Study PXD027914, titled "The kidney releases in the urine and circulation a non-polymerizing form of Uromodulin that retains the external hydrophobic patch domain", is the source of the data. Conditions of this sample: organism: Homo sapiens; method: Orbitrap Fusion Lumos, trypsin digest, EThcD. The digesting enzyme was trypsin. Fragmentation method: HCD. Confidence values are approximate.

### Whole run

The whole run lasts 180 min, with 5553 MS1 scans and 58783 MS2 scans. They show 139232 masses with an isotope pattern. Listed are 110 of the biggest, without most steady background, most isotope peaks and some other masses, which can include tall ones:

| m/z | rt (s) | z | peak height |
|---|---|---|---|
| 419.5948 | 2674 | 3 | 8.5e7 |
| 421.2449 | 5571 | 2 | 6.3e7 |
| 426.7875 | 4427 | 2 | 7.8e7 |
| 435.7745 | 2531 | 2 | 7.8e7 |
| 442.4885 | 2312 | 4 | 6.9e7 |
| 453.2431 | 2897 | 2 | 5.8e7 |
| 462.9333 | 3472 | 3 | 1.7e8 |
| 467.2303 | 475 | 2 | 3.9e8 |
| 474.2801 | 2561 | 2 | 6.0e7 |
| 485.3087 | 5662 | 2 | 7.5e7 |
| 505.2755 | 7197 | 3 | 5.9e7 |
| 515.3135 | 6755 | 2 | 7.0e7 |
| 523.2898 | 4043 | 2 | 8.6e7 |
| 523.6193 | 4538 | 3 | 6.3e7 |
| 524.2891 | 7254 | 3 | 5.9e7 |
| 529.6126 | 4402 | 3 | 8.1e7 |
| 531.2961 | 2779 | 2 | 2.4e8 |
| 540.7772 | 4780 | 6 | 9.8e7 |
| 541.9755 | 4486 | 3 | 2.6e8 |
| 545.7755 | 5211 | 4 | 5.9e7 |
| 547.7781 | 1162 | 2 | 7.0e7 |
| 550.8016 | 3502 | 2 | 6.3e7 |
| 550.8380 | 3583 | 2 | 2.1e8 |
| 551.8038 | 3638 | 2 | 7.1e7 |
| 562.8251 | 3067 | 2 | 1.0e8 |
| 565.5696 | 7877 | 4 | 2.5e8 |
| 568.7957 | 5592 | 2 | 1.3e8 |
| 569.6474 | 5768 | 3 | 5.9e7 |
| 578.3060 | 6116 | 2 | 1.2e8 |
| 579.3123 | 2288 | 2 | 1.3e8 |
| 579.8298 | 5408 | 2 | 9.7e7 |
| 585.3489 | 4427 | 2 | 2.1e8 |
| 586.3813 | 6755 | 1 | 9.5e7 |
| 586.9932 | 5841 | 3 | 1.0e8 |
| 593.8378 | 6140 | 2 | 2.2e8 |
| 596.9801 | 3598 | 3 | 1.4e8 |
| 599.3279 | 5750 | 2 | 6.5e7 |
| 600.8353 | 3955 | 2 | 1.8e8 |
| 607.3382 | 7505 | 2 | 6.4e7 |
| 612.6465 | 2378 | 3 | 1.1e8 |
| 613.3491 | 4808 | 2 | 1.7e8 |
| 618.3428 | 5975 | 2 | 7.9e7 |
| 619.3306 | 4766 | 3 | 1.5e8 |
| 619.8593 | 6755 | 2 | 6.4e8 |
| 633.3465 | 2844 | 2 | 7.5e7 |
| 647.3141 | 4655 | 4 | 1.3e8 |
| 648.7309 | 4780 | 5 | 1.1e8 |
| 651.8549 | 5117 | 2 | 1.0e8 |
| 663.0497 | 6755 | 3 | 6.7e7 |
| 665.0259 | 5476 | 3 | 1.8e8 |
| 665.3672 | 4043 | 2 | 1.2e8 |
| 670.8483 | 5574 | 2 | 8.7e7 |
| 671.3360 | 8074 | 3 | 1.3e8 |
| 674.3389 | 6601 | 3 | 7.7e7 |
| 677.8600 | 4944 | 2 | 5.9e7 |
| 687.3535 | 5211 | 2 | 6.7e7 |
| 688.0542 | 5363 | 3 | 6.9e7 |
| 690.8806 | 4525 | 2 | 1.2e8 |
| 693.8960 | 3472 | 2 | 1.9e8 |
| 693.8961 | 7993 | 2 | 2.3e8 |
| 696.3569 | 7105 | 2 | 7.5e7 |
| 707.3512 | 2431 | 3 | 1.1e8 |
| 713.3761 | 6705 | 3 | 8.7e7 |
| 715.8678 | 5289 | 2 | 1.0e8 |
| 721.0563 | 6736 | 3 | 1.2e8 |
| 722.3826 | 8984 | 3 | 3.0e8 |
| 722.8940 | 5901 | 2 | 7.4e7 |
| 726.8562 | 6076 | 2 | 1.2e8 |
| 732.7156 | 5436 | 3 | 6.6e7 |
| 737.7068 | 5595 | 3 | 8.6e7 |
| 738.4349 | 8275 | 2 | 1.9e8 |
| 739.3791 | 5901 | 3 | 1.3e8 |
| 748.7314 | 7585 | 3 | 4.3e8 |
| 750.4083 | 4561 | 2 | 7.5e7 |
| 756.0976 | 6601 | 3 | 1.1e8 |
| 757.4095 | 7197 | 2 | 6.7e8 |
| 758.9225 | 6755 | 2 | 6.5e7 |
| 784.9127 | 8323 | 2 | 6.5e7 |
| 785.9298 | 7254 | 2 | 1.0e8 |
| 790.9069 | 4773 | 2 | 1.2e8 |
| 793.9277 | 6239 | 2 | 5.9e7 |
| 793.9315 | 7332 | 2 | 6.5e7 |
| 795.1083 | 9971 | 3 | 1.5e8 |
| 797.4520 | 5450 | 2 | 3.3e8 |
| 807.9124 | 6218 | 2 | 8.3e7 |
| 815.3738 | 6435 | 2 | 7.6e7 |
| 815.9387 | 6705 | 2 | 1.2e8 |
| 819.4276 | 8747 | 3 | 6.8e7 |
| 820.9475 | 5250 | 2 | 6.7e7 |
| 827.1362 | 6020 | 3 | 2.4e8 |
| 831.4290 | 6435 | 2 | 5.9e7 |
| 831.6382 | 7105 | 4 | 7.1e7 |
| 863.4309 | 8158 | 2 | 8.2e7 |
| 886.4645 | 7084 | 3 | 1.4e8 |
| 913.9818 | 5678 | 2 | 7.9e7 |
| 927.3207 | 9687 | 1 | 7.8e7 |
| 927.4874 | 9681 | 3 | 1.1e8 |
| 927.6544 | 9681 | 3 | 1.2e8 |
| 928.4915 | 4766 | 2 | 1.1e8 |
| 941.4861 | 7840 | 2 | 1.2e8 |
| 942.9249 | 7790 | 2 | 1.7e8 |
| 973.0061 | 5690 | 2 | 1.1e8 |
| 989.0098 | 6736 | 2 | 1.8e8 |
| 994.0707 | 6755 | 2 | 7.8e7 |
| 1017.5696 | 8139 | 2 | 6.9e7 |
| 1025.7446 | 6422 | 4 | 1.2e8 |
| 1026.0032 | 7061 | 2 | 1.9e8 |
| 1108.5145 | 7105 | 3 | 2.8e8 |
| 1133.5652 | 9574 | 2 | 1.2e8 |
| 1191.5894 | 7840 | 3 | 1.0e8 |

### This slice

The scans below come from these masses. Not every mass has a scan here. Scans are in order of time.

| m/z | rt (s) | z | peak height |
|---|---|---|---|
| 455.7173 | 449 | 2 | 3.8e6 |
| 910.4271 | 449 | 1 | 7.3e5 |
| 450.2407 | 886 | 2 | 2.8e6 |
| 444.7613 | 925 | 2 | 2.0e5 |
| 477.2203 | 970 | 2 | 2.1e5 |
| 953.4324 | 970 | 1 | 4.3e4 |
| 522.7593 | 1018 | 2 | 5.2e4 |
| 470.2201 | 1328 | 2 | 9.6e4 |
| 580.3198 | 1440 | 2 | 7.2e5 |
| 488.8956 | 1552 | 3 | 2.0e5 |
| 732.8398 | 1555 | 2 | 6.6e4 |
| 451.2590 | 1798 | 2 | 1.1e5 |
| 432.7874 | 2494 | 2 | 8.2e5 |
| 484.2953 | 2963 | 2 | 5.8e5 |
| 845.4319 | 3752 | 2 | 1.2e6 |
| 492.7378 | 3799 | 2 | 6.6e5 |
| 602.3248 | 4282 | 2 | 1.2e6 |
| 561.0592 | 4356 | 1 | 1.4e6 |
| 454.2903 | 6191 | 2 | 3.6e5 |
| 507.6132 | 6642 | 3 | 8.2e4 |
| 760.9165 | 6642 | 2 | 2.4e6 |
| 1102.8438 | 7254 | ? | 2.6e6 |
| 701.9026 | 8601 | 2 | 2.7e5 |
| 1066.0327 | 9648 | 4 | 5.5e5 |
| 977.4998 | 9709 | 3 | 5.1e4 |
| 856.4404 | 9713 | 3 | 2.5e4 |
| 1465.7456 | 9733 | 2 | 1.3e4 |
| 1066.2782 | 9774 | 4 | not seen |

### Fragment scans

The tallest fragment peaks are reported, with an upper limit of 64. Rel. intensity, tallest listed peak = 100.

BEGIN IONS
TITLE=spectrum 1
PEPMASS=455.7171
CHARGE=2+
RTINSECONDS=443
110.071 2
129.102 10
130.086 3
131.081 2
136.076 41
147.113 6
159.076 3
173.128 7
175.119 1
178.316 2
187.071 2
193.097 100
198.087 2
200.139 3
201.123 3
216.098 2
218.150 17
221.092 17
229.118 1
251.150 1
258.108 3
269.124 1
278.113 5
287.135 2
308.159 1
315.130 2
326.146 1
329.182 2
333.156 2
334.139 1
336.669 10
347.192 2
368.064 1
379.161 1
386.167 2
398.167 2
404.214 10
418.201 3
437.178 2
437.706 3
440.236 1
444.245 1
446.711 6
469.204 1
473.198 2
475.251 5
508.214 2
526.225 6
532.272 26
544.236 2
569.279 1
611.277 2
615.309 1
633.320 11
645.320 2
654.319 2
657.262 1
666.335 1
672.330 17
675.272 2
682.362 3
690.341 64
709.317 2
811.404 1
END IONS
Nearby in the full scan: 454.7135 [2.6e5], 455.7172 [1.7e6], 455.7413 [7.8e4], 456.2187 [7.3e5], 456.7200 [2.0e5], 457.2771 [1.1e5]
Rank 1: GYGTGAGEAK, firm
Interpreted peaks:
129.102  y(1)-H2O
130.086  y(1)-NH3
131.081  int(GT-CO)
136.076  Imm-Y
147.113  y(1)
159.076  int(GT)
187.071  int(GE)
193.097  a(2)
198.087  int(GTG-H2O)
200.139  y(2)-H2O
201.123  y(2)-NH3
216.098  int(GTG)
218.150  y(2)
221.092  b(2)
258.108  int(AGE)
278.113  b(3)
287.135  int(GTGA)
308.159  y(7)-H2O++
315.130  int(GAGE)
329.182  y(3)-H2O
336.669  y(8)-H2O++
347.192  y(3)
379.161  b(4)
404.214  y(4)
418.201  y(9)-H2O++
446.711  parent-H2O++
475.251  y(5)
532.272  y(6)
615.309  y(7)-H2O
633.320  y(7)
672.330  y(8)-H2O
675.272  b(8)-H2O
690.341  y(8)

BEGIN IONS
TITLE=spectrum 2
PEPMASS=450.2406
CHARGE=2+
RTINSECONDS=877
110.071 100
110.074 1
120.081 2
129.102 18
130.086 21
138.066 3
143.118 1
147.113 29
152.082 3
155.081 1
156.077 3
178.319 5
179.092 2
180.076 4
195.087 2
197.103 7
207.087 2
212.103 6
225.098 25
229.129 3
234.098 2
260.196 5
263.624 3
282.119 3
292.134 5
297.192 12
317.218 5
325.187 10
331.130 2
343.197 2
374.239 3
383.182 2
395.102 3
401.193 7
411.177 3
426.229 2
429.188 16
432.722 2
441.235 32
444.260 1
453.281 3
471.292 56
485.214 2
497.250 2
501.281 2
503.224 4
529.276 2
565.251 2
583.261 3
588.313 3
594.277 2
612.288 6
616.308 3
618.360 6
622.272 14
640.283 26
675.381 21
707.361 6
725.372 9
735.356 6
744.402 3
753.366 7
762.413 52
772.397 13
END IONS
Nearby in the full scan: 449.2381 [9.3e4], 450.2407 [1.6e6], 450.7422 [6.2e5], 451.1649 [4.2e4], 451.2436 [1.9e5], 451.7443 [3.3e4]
Rank 1: HSGFPGGIK, firm
Interpreted peaks:
110.071  Imm-H
120.081  Imm-F
129.102  y(1)-H2O
130.086  y(1)-NH3
147.113  y(1)
155.081  int(PG)
197.103  a(2)
207.087  b(2)-H2O
212.103  int(PGG)
225.098  b(2)
260.196  y(2)
263.624  b(5)++
282.119  b(3)
292.134  b(6)++
317.218  y(3)
325.187  int(PGGI)
374.239  y(4)
401.193  a(4)
411.177  b(4)-H2O
429.188  b(4)
441.235  parent-H2O++
471.292  y(5)
565.251  b(6)-H2O
583.261  b(6)
612.288  a(7)
618.360  y(6)
622.272  b(7)-H2O
640.283  b(7)
675.381  y(7)
725.372  a(8)
735.356  b(8)-H2O
744.402  y(8)-H2O
753.366  b(8)
762.413  y(8)

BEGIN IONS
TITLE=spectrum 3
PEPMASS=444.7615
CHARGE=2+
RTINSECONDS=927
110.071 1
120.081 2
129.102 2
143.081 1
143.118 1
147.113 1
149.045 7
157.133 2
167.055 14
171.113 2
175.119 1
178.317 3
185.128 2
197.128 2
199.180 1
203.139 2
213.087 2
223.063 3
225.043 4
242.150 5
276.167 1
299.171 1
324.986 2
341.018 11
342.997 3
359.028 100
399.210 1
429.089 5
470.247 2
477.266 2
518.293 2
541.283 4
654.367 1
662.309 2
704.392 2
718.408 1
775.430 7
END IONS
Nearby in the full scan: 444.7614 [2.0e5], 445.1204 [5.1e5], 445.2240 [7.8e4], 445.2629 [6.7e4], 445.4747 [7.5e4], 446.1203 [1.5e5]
Rank 1: LGSITQAAK, good
Interpreted peaks:
129.102  y(1)-H2O
143.118  a(2)
147.113  y(1)
171.113  b(2)
518.293  y(5)
718.408  y(7)
775.430  y(8)
Probably mixed in: KHAGEFNAGPDIAASHR/4 at m/z 445.22, with y(1) 175.119, y(3) 399.210, y(4) 470.247, y(5) 541.283, y(6) 654.367

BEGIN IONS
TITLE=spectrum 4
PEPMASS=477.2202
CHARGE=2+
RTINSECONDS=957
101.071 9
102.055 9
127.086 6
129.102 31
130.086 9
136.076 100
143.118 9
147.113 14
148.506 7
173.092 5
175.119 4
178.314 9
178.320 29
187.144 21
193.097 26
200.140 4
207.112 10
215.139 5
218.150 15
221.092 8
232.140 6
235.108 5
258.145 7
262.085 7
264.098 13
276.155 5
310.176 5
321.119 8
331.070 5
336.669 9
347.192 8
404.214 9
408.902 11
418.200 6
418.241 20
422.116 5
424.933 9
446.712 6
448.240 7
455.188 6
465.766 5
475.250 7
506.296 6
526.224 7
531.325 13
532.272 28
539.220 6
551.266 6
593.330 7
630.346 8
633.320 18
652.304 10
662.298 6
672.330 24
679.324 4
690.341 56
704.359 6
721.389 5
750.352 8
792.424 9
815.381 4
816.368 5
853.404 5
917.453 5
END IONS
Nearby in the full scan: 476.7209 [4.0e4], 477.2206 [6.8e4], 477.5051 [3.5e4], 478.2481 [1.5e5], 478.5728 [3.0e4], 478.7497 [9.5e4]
Against scan 1, the neutral mass is about 43.01 Da heavier. Recurring here: that scan's y(1), y(2), y(3), y(4), y(5), y(6), y(7) and y(8). Moved by the same mass: scan 1's b(2) to 264.098, b(3) to 321.119.
Rank 1: (carb)-GYGTGAGEAK, good
Interpreted peaks:
102.055  Imm-E
129.102  y(1)-H2O
130.086  y(1)-NH3
136.076  Imm-Y
147.113  y(1)
193.097  int(YG-CO)
200.140  y(2)-H2O
218.150  y(2)
221.092  int(YG)
264.098  b(2)
321.119  b(3)
336.669  y(8)-H2O++
347.192  y(3)
404.214  y(4)
418.200  y(9)-H2O++
475.250  y(5)
532.272  y(6)
633.320  y(7)
672.330  y(8)-H2O
690.341  y(8)
853.404  y(9)

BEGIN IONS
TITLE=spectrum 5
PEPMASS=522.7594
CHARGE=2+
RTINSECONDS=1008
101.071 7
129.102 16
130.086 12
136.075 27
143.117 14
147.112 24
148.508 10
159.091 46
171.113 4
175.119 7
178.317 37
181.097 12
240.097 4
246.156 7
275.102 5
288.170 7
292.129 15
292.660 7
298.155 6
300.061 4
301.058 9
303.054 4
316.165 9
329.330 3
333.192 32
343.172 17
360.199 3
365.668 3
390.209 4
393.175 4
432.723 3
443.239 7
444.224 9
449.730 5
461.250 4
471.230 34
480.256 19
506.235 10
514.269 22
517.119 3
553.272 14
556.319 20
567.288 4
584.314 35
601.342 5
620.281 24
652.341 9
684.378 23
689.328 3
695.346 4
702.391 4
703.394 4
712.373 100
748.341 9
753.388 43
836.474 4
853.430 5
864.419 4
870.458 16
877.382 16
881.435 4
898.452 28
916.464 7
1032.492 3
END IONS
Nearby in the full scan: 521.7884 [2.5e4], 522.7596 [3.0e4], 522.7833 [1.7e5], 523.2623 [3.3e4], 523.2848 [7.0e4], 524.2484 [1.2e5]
Rank 1: YQTVYSQR, firm
Interpreted peaks:
101.071  Imm-Q
136.075  Imm-Y
175.119  y(1)
275.102  b(2)-NH3
292.129  b(2)
390.209  y(3)
393.175  b(3)
553.272  y(4)
652.341  y(5)
753.388  y(6)
864.419  y(7)-NH3
Probably mixed in: RADQIQWK/2 at m/z 522.78, with y(1) 147.112, y(2) 333.192, b(3) 343.172, y(3) 461.250, b(4) 471.230, b(5) 584.314, y(5) 702.391, b(6) 712.373, b(7) 898.452

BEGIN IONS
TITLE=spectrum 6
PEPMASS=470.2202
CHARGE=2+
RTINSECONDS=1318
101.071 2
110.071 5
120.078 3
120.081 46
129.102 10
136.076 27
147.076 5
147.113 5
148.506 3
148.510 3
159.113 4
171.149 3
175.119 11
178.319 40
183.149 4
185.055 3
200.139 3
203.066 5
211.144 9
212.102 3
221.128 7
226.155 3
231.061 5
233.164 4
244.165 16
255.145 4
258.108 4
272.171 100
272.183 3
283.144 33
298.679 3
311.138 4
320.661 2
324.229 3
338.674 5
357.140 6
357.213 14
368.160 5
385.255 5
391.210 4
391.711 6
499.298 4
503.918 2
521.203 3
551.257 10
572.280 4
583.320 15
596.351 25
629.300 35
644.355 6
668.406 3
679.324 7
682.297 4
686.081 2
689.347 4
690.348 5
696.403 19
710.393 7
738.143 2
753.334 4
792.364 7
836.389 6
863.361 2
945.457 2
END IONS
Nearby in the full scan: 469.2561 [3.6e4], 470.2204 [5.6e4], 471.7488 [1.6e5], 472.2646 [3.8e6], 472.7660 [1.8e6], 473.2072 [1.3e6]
Rank 1: FYGANDPR, good
Interpreted peaks:
120.081  Imm-F
136.076  Imm-Y
175.119  y(1)
255.145  y(2)-NH3
272.171  y(2)
283.144  a(2)
311.138  b(2)
368.160  b(3)
572.280  y(5)
629.300  y(6)
792.364  y(7)

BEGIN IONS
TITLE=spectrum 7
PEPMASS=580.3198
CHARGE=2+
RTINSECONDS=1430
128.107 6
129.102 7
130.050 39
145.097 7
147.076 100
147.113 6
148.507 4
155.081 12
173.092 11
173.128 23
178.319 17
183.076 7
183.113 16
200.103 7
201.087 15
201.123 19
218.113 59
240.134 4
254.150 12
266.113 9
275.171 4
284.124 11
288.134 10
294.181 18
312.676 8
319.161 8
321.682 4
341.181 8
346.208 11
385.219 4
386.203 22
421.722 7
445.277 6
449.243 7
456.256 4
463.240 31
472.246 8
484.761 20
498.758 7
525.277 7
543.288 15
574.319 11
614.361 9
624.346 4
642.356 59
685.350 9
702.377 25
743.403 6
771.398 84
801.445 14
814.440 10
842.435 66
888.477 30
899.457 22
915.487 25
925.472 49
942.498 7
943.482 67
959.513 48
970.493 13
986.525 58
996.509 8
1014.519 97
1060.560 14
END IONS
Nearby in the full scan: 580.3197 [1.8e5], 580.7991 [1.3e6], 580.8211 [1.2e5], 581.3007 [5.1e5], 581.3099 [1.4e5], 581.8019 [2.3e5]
Rank 1: VTASVQEVAQK, firm
Interpreted peaks:
129.102  y(1)-H2O
147.113  y(1)
173.128  a(2)
183.113  b(2)-H2O
201.123  b(2)
254.150  b(3)-H2O
275.171  y(2)
341.181  b(4)-H2O
346.208  y(3)
386.203  int(ASVQ)
445.277  y(4)
574.319  y(5)
685.350  y(6)-NH3
702.377  y(6)
801.445  y(7)
888.477  y(8)
959.513  y(9)
1060.560  y(10)
Probably mixed in: RVEASVEATAQ/2 at m/z 580.80, with y(1) 147.076, y(2) 218.113, y(3) 319.161, b(3) 385.219, b(4) 456.256, b(5) 543.288, b(6) 642.356, b(7) 771.398, b(8) 842.435, b(9) 943.482, b(10) 1014.519

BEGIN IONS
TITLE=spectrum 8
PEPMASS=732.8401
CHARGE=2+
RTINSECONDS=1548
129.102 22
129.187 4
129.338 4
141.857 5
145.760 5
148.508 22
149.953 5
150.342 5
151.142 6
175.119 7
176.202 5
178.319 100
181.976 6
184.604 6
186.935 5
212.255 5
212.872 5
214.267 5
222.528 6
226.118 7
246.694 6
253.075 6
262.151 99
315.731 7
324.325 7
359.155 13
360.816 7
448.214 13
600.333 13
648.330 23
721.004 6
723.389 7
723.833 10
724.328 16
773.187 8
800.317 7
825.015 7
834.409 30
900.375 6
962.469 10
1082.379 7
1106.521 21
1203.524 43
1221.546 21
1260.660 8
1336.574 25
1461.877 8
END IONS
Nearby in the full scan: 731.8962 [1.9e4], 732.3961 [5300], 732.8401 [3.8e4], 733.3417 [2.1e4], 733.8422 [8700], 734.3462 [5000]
Rank 1: KDDGSQWTVADSR, firm
Interpreted peaks:
175.119  y(1)
226.118  b(2)-H2O
262.151  y(2)
359.155  b(3)
448.214  y(4)
648.330  y(6)
723.833  parent-H2O++
724.328  parent-NH3++
800.317  b(7)-NH3
834.409  y(7)
900.375  b(8)-H2O
962.469  y(8)
1106.521  y(10)
1203.524  b(11)
1221.546  y(11)
1336.574  y(12)

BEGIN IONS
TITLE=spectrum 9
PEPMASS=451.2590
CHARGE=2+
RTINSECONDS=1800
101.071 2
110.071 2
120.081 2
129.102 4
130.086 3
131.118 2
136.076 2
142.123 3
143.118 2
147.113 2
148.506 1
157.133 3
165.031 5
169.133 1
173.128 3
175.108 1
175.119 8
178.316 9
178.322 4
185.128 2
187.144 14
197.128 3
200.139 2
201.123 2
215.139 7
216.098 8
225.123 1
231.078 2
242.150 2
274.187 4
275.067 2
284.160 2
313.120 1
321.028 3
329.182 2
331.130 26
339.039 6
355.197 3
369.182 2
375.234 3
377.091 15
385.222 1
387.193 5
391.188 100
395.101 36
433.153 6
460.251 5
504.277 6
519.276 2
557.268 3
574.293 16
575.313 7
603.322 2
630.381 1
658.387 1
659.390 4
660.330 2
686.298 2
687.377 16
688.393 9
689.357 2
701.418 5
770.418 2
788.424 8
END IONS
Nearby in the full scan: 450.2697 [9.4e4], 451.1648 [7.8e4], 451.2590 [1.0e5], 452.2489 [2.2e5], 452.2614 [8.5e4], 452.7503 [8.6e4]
Rank 1: LTINGEVR, good; alternatively LTLNGEVR, speculative
Interpreted peaks for the first candidate:
175.119  y(1)
187.144  a(2)
197.128  b(2)-H2O
215.139  b(2)
274.187  y(2)
385.222  y(3)-H2O
460.251  y(4)
557.268  y(5)-NH3
574.293  y(5)
687.377  y(6)
770.418  y(7)-H2O
788.424  y(7)
Probably mixed in: TNLAESLR/2 at m/z 452.25, with b(2) 216.098, b(3) 329.182, y(3) 375.234, y(4) 504.277, y(5) 575.313, y(6) 688.393

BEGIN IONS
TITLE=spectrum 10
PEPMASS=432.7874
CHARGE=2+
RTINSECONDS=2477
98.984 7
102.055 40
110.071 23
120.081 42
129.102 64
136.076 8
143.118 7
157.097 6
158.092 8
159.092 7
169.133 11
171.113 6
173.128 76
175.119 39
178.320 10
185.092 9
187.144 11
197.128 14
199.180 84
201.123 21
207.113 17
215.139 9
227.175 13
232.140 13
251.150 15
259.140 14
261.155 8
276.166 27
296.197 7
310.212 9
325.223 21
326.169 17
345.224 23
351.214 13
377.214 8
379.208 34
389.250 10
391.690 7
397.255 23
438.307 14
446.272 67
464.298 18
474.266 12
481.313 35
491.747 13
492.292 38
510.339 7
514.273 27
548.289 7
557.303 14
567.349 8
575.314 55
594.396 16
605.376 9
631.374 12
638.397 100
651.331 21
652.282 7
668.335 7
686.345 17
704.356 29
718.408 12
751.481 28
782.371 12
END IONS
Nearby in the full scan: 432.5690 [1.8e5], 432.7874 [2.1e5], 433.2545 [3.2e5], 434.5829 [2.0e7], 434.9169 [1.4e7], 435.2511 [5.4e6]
Rank 1: LLGAIHLK, firm
Interpreted peaks:
110.071  Imm-H
129.102  y(1)-H2O
199.180  a(2)
227.175  b(2)
379.208  int(GAIH)
397.255  y(3)
510.339  y(4)
605.376  b(6)
638.397  y(6)
751.481  y(7)
Probably mixed in: GVKPVLEEGLTR/3 at m/z 433.25, with b(2) 157.097, y(1) 175.119, y(2) 276.166, y(3) 389.250, y(4) 446.272, b(5) 481.313, y(5) 575.314, b(6) 594.396, y(6) 704.356

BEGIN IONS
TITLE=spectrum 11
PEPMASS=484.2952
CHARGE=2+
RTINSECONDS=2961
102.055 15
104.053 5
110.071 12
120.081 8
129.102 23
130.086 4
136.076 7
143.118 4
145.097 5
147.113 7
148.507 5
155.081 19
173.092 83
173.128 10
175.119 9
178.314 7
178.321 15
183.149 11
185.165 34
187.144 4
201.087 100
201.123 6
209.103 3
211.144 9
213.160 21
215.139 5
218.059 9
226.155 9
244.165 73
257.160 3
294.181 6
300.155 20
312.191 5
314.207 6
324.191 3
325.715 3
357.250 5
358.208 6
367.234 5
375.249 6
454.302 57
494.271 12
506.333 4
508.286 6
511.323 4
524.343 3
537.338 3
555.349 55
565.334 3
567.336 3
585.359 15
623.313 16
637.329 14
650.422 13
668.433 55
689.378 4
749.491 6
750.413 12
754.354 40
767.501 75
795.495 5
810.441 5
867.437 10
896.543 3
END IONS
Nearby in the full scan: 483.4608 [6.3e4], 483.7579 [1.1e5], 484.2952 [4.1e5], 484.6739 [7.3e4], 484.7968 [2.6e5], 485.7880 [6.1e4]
Rank 1: AEVLTPLPK, firm
Interpreted peaks:
102.055  Imm-E
129.102  y(1)-H2O
130.086  y(1)-NH3
147.113  y(1)
173.092  a(2)
183.149  int(PL-CO)
185.165  int(VL-CO)
187.144  int(LT-CO)
201.087  b(2)
211.144  int(PL)
213.160  int(VL)
215.139  int(LT)
226.155  y(2)-H2O
244.165  y(2)
294.181  int(LTP-H2O)
300.155  b(3)
312.191  int(LTP)
314.207  int(VLT)
325.715  y(6)-H2O++
357.250  y(3)
375.249  y(7)-H2O++
454.302  y(4)
537.338  y(5)-H2O
555.349  y(5)
650.422  y(6)-H2O
668.433  y(6)
749.491  y(7)-H2O
767.501  y(7)
896.543  y(8)

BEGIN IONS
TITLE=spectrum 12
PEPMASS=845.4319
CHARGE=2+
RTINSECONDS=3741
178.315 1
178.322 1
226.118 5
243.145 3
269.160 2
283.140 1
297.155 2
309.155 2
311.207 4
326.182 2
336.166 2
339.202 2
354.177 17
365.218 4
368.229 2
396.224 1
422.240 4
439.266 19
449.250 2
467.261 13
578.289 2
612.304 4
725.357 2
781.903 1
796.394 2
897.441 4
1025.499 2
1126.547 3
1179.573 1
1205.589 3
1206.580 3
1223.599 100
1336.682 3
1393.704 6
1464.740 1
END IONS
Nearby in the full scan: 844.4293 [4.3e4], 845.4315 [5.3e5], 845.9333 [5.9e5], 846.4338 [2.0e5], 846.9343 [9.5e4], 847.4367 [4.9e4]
Rank 1: AGPAGIPTQTAFSQSTR, firm
Interpreted peaks:
226.118  b(3)
269.160  a(4)
283.140  int(GPAG)
297.155  b(4)
326.182  a(5)
336.166  b(5)-H2O
339.202  int(PAGI)
354.177  b(5)
439.266  a(6)
449.250  b(6)-H2O
467.261  b(6)
578.289  y(5)
612.304  y(11)++
725.357  y(6)
796.394  y(7)
897.441  y(8)
1025.499  y(9)
1126.547  y(10)
1205.589  y(11)-H2O
1206.580  y(11)-NH3
1223.599  y(11)
1336.682  y(12)
1393.704  y(13)
1464.740  y(14)

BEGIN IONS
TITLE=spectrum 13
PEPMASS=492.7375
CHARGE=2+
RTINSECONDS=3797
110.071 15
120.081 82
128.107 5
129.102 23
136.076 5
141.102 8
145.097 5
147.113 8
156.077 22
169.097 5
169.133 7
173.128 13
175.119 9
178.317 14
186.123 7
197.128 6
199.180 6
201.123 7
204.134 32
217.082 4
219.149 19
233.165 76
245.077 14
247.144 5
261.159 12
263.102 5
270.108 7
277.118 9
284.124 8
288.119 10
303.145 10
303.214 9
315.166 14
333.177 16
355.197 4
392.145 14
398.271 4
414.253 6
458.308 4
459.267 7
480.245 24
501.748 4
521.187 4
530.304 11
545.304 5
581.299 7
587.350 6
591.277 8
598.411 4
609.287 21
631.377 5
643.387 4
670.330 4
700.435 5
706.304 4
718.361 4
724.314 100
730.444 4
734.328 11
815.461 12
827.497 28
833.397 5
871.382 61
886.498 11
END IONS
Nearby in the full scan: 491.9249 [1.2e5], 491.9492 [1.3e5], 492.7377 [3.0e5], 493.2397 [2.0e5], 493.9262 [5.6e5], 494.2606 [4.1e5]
Rank 1: LFDEFEGK, firm
Interpreted peaks:
120.081  Imm-F
129.102  y(1)-H2O
147.113  y(1)
186.123  y(2)-H2O
204.134  y(2)
217.082  int(DE-CO)
233.165  a(2)
245.077  int(DE)
261.159  b(2)
263.102  int(FD)
277.118  int(EF)
315.166  y(3)-H2O
333.177  y(3)
392.145  int(FDE)
480.245  y(4)
521.187  int(DEFE)
591.277  y(5)-H2O
609.287  y(5)
706.304  y(6)-H2O
724.314  y(6)
871.382  y(7)

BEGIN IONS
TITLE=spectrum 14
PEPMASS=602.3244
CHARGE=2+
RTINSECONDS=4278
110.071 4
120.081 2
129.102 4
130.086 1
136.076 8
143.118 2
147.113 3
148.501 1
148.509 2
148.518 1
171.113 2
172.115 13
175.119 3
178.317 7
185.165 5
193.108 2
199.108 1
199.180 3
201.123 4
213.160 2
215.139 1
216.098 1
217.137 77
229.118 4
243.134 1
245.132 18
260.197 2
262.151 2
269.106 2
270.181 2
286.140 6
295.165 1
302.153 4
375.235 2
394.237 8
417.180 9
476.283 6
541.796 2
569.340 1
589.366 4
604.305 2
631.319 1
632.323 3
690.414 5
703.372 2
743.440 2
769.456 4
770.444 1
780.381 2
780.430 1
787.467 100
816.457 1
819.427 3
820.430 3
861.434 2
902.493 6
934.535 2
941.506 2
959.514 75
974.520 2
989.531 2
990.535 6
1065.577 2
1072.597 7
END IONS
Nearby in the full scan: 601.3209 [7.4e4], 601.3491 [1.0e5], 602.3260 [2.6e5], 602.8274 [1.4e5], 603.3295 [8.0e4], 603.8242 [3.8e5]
Rank 1: MIGDPTLTISR, firm
Interpreted peaks:
143.118  int(IG-CO)
171.113  int(IG)
175.119  y(1)
199.108  int(PT)
201.123  int(IS)
215.139  int(TL)
217.137  a(2)
245.132  b(2)
262.151  y(2)
286.140  int(IGD)
302.153  b(3)
375.235  y(3)
394.237  y(7)++
417.180  b(4)
476.283  y(4)
589.366  y(5)
690.414  y(6)
769.456  y(7)-H2O
770.444  y(7)-NH3
787.467  y(7)
902.493  y(8)
941.506  y(9)-H2O
959.514  y(9)
1072.597  y(10)

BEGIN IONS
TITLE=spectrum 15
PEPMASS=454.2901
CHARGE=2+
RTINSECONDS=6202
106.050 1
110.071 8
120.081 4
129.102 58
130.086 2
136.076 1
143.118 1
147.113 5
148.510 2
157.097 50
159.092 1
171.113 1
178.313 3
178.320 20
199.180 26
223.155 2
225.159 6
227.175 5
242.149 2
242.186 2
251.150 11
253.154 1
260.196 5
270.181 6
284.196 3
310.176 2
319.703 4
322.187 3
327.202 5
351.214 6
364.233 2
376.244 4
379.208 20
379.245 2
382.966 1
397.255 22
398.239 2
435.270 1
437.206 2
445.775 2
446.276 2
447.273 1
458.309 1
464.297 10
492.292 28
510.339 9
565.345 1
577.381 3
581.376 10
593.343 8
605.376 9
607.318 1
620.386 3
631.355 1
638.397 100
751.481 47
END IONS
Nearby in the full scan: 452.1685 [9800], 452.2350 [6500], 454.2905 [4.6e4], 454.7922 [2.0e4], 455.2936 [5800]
Relative to scan 10, the neutral mass is about 43.01 Da heavier. Shared peaks include that scan's y(3), y(4), y(6) and y(7). Shifted by that mass: that scan's b(2) to 270.181.
Rank 1: (carb)-LLGAIHLK, good
Interpreted peaks:
110.071  Imm-H
129.102  a(1)
130.086  y(1)-NH3
143.118  int(LG-CO)
147.113  y(1)
157.097  b(1)
171.113  int(LG)
223.155  int(IH-CO)
242.149  int(LGA)
242.186  a(2)
251.150  int(IH)
260.196  y(2)
270.181  b(2)
319.703  y(6)++
322.187  int(AIH)
327.202  b(3)
364.233  int(IHL)
376.244  y(7)++
379.208  int(GAIH)
379.245  y(3)-H2O
397.255  y(3)
398.239  b(4)
435.270  int(AIHL)
445.775  parent-NH3++
446.276  parent-NH3++ iso1
510.339  y(4)
581.376  y(5)
638.397  y(6)
751.481  y(7)

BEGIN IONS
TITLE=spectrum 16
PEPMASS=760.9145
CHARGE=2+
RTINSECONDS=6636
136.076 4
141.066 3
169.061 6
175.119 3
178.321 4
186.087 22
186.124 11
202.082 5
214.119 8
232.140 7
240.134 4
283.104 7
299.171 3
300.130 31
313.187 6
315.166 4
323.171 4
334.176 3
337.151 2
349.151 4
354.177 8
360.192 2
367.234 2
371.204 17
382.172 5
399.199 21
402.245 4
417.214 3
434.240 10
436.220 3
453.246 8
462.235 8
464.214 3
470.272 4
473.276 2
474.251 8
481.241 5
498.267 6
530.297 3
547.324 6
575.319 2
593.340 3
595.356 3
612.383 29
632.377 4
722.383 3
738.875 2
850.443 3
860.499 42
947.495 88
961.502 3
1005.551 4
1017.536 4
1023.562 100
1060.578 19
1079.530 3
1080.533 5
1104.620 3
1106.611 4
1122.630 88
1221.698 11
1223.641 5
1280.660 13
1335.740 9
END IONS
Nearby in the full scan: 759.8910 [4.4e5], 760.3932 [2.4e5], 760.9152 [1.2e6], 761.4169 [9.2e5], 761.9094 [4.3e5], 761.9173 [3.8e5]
Rank 1: GQNVVYTFPLGIGR, firm
Interpreted peaks:
136.076  Imm-Y
169.061  b(2)-NH3
175.119  y(1)
186.087  b(2)
186.124  int(NV-CO)
214.119  int(NV)
232.140  y(2)
283.104  b(3)-NH3
300.130  b(3)
313.187  int(NVV)
371.204  a(4)
382.172  b(4)-NH3
399.199  b(4)
402.245  y(4)
470.272  a(5)
481.241  b(5)-NH3
498.267  b(5)
595.356  y(6)-NH3
612.383  y(6)
860.499  y(8)
1005.551  y(9)-H2O
1023.562  y(9)
1104.620  y(10)-H2O
1122.630  y(10)
1221.698  y(11)
1335.740  y(12)

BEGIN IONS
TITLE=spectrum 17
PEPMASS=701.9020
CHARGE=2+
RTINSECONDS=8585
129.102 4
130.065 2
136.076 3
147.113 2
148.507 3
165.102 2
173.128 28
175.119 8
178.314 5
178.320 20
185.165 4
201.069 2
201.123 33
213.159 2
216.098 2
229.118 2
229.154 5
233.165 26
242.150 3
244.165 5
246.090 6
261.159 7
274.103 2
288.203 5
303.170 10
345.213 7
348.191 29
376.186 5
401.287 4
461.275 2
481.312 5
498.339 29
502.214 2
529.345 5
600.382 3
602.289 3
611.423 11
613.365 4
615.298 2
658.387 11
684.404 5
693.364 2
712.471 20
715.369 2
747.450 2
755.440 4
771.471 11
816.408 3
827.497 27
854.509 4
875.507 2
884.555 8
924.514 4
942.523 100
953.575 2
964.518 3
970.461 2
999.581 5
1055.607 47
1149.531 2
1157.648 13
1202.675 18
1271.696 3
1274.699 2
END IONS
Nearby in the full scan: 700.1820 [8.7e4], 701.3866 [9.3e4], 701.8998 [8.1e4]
Rank 1: SLFIDDTLPILR, firm
Interpreted peaks:
173.128  a(2)
175.119  y(1)
201.123  b(2)
229.118  int(ID)
233.165  int(LF-CO)
261.159  int(LF)
288.203  y(2)
348.191  b(3)
376.186  int(FID)
401.287  y(3)
461.275  b(4)
481.312  y(4)-NH3
498.339  y(4)
611.423  y(5)
658.387  y(11)++
712.471  y(6)
827.497  y(7)
924.514  y(8)-H2O
942.523  y(8)
1055.607  y(9)
1202.675  y(10)
Probably mixed in: MNTGDLLEQLLR/2 at m/z 701.87, with b(2) 246.090, y(4) 529.345, y(6) 771.471, y(7) 884.555, y(8) 999.581, y(10) 1157.648, y(11) 1271.696

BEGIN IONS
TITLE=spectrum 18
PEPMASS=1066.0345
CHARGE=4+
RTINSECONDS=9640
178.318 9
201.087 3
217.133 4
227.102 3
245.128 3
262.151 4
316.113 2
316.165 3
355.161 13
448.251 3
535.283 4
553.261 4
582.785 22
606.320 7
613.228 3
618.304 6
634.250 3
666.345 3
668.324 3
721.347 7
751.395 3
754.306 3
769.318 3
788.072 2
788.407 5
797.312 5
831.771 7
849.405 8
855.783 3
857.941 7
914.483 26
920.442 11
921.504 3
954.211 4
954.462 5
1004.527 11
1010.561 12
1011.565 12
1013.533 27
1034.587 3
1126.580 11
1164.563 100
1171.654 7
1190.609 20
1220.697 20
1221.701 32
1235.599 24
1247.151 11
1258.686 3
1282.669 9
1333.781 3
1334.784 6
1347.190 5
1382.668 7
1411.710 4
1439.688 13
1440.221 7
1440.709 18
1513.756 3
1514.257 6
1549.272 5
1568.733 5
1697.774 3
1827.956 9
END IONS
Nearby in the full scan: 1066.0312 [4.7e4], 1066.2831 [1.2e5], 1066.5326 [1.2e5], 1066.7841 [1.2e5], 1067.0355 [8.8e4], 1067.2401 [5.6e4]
Rank 1: VTLDEIHLLQQEHSALPTPEQLAEEGFAPFAQDASSVSR, firm
Interpreted peaks:
201.087  int(AE)
217.133  int(PF-CO)
227.102  int(PE)
245.128  int(PF)
262.151  y(2)
316.113  int(EEG)
316.165  int(FAP)
355.161  int(PEQ)
448.251  y(4)
535.283  y(5)
553.261  int(PTPEQ)
582.785  y(11)++
606.320  y(6)
618.304  y(12)++
666.345  int(PTPEQL)
668.324  int(PEQLAE)
721.347  y(7)
751.395  b(20)+++
831.771  b(22)+++
849.405  y(8)
857.941  b(15)++
914.483  b(16)++
920.442  y(9)
921.504  b(8)
1004.527  b(18)-H2O++
1013.533  b(18)++
1034.587  b(9)
1126.580  b(20)++
1164.563  y(11)
1190.609  b(21)++
1235.599  y(12)
1247.151  b(22)++
1282.669  b(23)++
1347.190  b(24)++
1382.668  y(13)
1411.710  b(25)++
1439.688  y(14)
1440.221  b(26)++
1513.756  b(27)++
1514.257  b(27)++ iso1
1549.272  b(28)++
1568.733  y(15)
1697.774  y(16)
1827.956  b(16)

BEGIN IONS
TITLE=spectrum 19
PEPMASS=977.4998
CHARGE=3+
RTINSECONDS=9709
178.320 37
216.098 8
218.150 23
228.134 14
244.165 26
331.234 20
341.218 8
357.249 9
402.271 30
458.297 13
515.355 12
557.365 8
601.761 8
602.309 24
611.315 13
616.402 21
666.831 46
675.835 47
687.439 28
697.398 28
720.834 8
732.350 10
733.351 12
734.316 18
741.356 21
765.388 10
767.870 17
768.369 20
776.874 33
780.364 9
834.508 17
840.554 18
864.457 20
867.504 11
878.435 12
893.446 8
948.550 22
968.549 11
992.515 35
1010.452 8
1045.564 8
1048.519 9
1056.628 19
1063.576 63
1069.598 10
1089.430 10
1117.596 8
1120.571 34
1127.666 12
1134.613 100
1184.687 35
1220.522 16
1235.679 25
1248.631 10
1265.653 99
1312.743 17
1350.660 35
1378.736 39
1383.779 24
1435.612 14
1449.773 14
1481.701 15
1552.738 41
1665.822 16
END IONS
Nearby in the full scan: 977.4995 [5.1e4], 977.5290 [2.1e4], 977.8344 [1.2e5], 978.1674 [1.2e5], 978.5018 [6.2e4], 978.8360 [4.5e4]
Rank 1: GGILSAEHVQQTEMAIMADNFATLALAK, firm
Interpreted peaks:
218.150  y(2)
228.134  b(3)
331.234  y(3)
341.218  b(4)
402.271  y(4)
515.355  y(5)
602.309  b(12)-H2O++
611.315  b(12)++
616.402  y(6)
666.831  b(13)-H2O++
675.835  b(13)++
687.439  y(7)
732.350  b(14)-H2O++
741.356  b(14)++
765.388  b(8)
767.870  b(15)-H2O++
768.369  b(15)-H2O++ iso1
776.874  b(15)++
834.508  y(8)
864.457  b(9)
948.550  y(9)
992.515  b(10)
1045.564  y(10)-H2O
1063.576  y(10)
1117.596  y(11)-NH3
1120.571  b(11)
1134.613  y(11)
1248.631  y(12)-NH3
1265.653  y(12)
1350.660  b(13)
1378.736  y(13)
1449.773  y(14)
1481.701  b(14)
1552.738  b(15)
1665.822  b(16)
Probably mixed in: FM(ox)GPEGVGNDSISQIAQGASEGLLVTLPK/3 at m/z 977.83, with y(2) 244.165, y(3) 357.249, y(4) 458.297, y(5) 557.365, b(7) 734.316, y(8) 840.554, y(10) 1056.628, y(11) 1127.666, y(12) 1184.687, b(12) 1220.522, y(13) 1312.743, y(14) 1383.779, b(14) 1435.612

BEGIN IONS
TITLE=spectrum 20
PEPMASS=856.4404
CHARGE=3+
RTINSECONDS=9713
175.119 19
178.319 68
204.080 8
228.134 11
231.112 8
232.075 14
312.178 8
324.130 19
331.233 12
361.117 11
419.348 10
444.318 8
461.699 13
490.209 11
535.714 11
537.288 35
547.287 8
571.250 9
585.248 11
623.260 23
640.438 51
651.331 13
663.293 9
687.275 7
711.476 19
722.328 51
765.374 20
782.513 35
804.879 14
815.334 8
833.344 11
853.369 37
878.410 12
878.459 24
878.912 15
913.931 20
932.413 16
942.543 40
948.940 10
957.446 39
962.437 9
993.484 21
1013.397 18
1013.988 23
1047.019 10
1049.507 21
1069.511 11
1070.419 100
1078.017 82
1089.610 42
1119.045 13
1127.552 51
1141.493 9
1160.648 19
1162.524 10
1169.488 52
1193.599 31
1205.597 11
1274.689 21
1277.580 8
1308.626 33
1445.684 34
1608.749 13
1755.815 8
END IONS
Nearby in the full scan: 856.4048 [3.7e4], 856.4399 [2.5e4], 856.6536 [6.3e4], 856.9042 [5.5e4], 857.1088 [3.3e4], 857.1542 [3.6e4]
Rank 1: C(cam)AEGSTVAGVFTLNAFC(cam)AAPVILAK, firm
Interpreted peaks:
204.080  a(2)
228.134  int(VAG)
232.075  b(2)
331.233  y(3)
361.117  b(3)
444.318  y(4)
640.438  y(6)
687.275  b(7)-H2O
711.476  y(7)
782.513  y(8)
815.334  b(9)-H2O
833.344  b(9)
932.413  b(10)
942.543  y(9)
1089.610  y(10)
1160.648  y(11)
1162.524  b(12)-H2O
1274.689  y(12)
Probably mixed in: DAHPMAVMC(cam)GVVGALSAFYHDSLDINNPQHR/4 at m/z 856.40, with y(1) 175.119, y(2) 312.178, b(3) 324.130, y(4) 537.288, b(6) 623.260, y(5) 651.331, b(7) 722.328, y(6) 765.374, b(8) 853.369, y(7) 878.459, y(8) 993.484, b(9) 1013.397, b(10) 1070.419, b(11) 1169.488, y(10) 1193.599, y(11) 1308.626, y(12) 1445.684, y(13) 1608.749, y(14) 1755.815

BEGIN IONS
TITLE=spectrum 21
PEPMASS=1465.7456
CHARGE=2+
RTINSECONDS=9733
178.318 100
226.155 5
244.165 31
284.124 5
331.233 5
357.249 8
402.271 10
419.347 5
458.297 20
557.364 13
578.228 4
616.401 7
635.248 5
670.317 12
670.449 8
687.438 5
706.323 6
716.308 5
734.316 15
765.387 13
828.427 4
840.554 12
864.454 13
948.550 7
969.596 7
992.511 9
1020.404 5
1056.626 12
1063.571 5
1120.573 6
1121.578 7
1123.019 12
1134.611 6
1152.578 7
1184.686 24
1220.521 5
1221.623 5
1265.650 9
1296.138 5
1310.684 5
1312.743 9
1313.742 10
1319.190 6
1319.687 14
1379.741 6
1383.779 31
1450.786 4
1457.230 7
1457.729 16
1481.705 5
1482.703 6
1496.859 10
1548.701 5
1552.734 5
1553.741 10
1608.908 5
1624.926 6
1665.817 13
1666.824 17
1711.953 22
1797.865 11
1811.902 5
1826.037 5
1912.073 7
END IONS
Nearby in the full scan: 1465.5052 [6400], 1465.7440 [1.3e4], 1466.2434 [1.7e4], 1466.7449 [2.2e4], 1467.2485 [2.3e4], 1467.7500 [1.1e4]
Same neutral mass as scan 19, at another charge and at about the same time. The peaks in common include that scan's y(3), y(4), y(6), y(7), y(9), y(10), y(11) and y(12).
Rank 1: GGILSAEHVQQTEMAIMADNFATLALAK, firm
Interpreted peaks:
331.233  y(3)
402.271  y(4)
616.401  y(6)
687.438  y(7)
765.387  b(8)
864.454  b(9)
948.550  y(9)
992.511  b(10)
1063.571  y(10)
1120.573  b(11)
1121.578  b(11) iso1
1134.611  y(11)
1221.623  b(12)
1265.650  y(12)
1457.230  parent-NH3++
1457.729  parent-NH3++ iso1
1481.705  b(14)
1482.703  b(14) iso1
1552.734  b(15)
1665.817  b(16)
1666.824  b(16) iso1
Probably mixed in: FM(ox)GPEGVGNDSISQIAQGASEGLLVTLPK/2 at m/z 1466.24, with y(2) 244.165, y(3) 357.249, y(4) 458.297, y(5) 557.364, b(5) 578.228, b(6) 635.248, y(6) 670.449, b(7) 734.316, y(8) 840.554, y(9) 969.596, b(10) 1020.404, y(10) 1056.626, y(12) 1184.686, b(12) 1220.521, y(13) 1312.743, y(14) 1383.779, y(15) 1496.859, b(15) 1548.701, y(16) 1624.926, y(17) 1711.953, y(19) 1912.073

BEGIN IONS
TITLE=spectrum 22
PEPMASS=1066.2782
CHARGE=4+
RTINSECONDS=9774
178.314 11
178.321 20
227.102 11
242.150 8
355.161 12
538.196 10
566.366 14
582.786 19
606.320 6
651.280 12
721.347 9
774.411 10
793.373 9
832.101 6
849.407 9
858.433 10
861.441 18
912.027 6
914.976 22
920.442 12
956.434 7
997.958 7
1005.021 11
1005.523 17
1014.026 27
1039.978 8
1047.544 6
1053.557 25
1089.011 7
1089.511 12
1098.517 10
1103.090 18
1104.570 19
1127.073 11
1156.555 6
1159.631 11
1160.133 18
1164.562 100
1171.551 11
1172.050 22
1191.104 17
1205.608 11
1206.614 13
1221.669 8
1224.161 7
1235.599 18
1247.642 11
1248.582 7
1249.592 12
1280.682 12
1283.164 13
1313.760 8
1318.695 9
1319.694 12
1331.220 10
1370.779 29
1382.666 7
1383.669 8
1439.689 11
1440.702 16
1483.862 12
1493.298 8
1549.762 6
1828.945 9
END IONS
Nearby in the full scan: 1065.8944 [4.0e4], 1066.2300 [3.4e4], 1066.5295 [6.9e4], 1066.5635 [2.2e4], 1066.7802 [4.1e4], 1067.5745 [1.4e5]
Rank 1: VTLDEIHLLQQ(deam)EHSALPTPEQLAEEGFAPFAQDASSVSR, tentative; alternatively VTLDEIHLLQ(deam)QEHSALPTPEQLAEEGFAPFAQDASSVSR, tentative
Interpreted peaks for the first candidate:
227.102  int(PE)
242.150  int(LQ)
355.161  int(PEQ)
582.786  y(11)++
606.320  y(6)
721.347  y(7)
832.101  b(22)+++
849.407  y(8)
858.433  b(15)++
914.976  b(16)++
920.442  y(9)
1005.021  b(18)-H2O++
1005.523  b(18)-H2O++ iso1
1014.026  b(18)++
1127.073  b(20)++
1164.562  y(11)
1191.104  b(21)++
1235.599  y(12)
1247.642  b(22)++
1283.164  b(23)++
1382.666  y(13)
1383.669  y(13) iso1
1439.689  y(14)
1440.702  y(14) iso1
1549.762  b(28)++
1828.945  b(16)

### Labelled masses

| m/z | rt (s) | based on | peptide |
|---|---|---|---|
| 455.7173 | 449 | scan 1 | GYGTGAGEAK |
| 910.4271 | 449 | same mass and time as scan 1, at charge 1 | GYGTGAGEAK |
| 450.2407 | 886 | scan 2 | HSGFPGGIK |
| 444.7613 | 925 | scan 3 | LGSITQAAK |
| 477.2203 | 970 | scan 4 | (carb)-GYGTGAGEAK |
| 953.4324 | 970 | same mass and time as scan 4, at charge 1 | (carb)-GYGTGAGEAK |
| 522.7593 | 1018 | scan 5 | YQTVYSQR |
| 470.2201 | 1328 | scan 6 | FYGANDPR |
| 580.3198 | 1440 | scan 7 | VTASVQEVAQK |
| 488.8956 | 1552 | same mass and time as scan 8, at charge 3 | KDDGSQWTVADSR |
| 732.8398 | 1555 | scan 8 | KDDGSQWTVADSR |
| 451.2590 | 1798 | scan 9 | LTINGEVR |
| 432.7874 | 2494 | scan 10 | LLGAIHLK |
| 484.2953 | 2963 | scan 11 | AEVLTPLPK |
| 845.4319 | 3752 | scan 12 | AGPAGIPTQTAFSQSTR |
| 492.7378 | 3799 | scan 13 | LFDEFEGK |
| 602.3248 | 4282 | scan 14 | MIGDPTLTISR |
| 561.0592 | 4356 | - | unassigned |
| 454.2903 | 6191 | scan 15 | (carb)-LLGAIHLK |
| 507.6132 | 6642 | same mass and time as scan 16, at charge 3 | GQNVVYTFPLGIGR |
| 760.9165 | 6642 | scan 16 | GQNVVYTFPLGIGR |
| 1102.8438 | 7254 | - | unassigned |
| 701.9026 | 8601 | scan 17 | SLFIDDTLPILR |
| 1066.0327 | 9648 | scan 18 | VTLDEIHLLQQEHSALPTPEQLAEEGFAPFAQDASSVSR |
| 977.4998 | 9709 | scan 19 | GGILSAEHVQQTEMAIMADNFATLALAK |
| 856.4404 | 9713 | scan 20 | C(cam)AEGSTVAGVFTLNAFC(cam)AAPVILAK |
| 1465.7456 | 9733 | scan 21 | GGILSAEHVQQTEMAIMADNFATLALAK |
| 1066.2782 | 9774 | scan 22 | VTLDEIHLLQQ(deam)EHSALPTPEQLAEEGFAPFAQDASSVSR (only a guess) |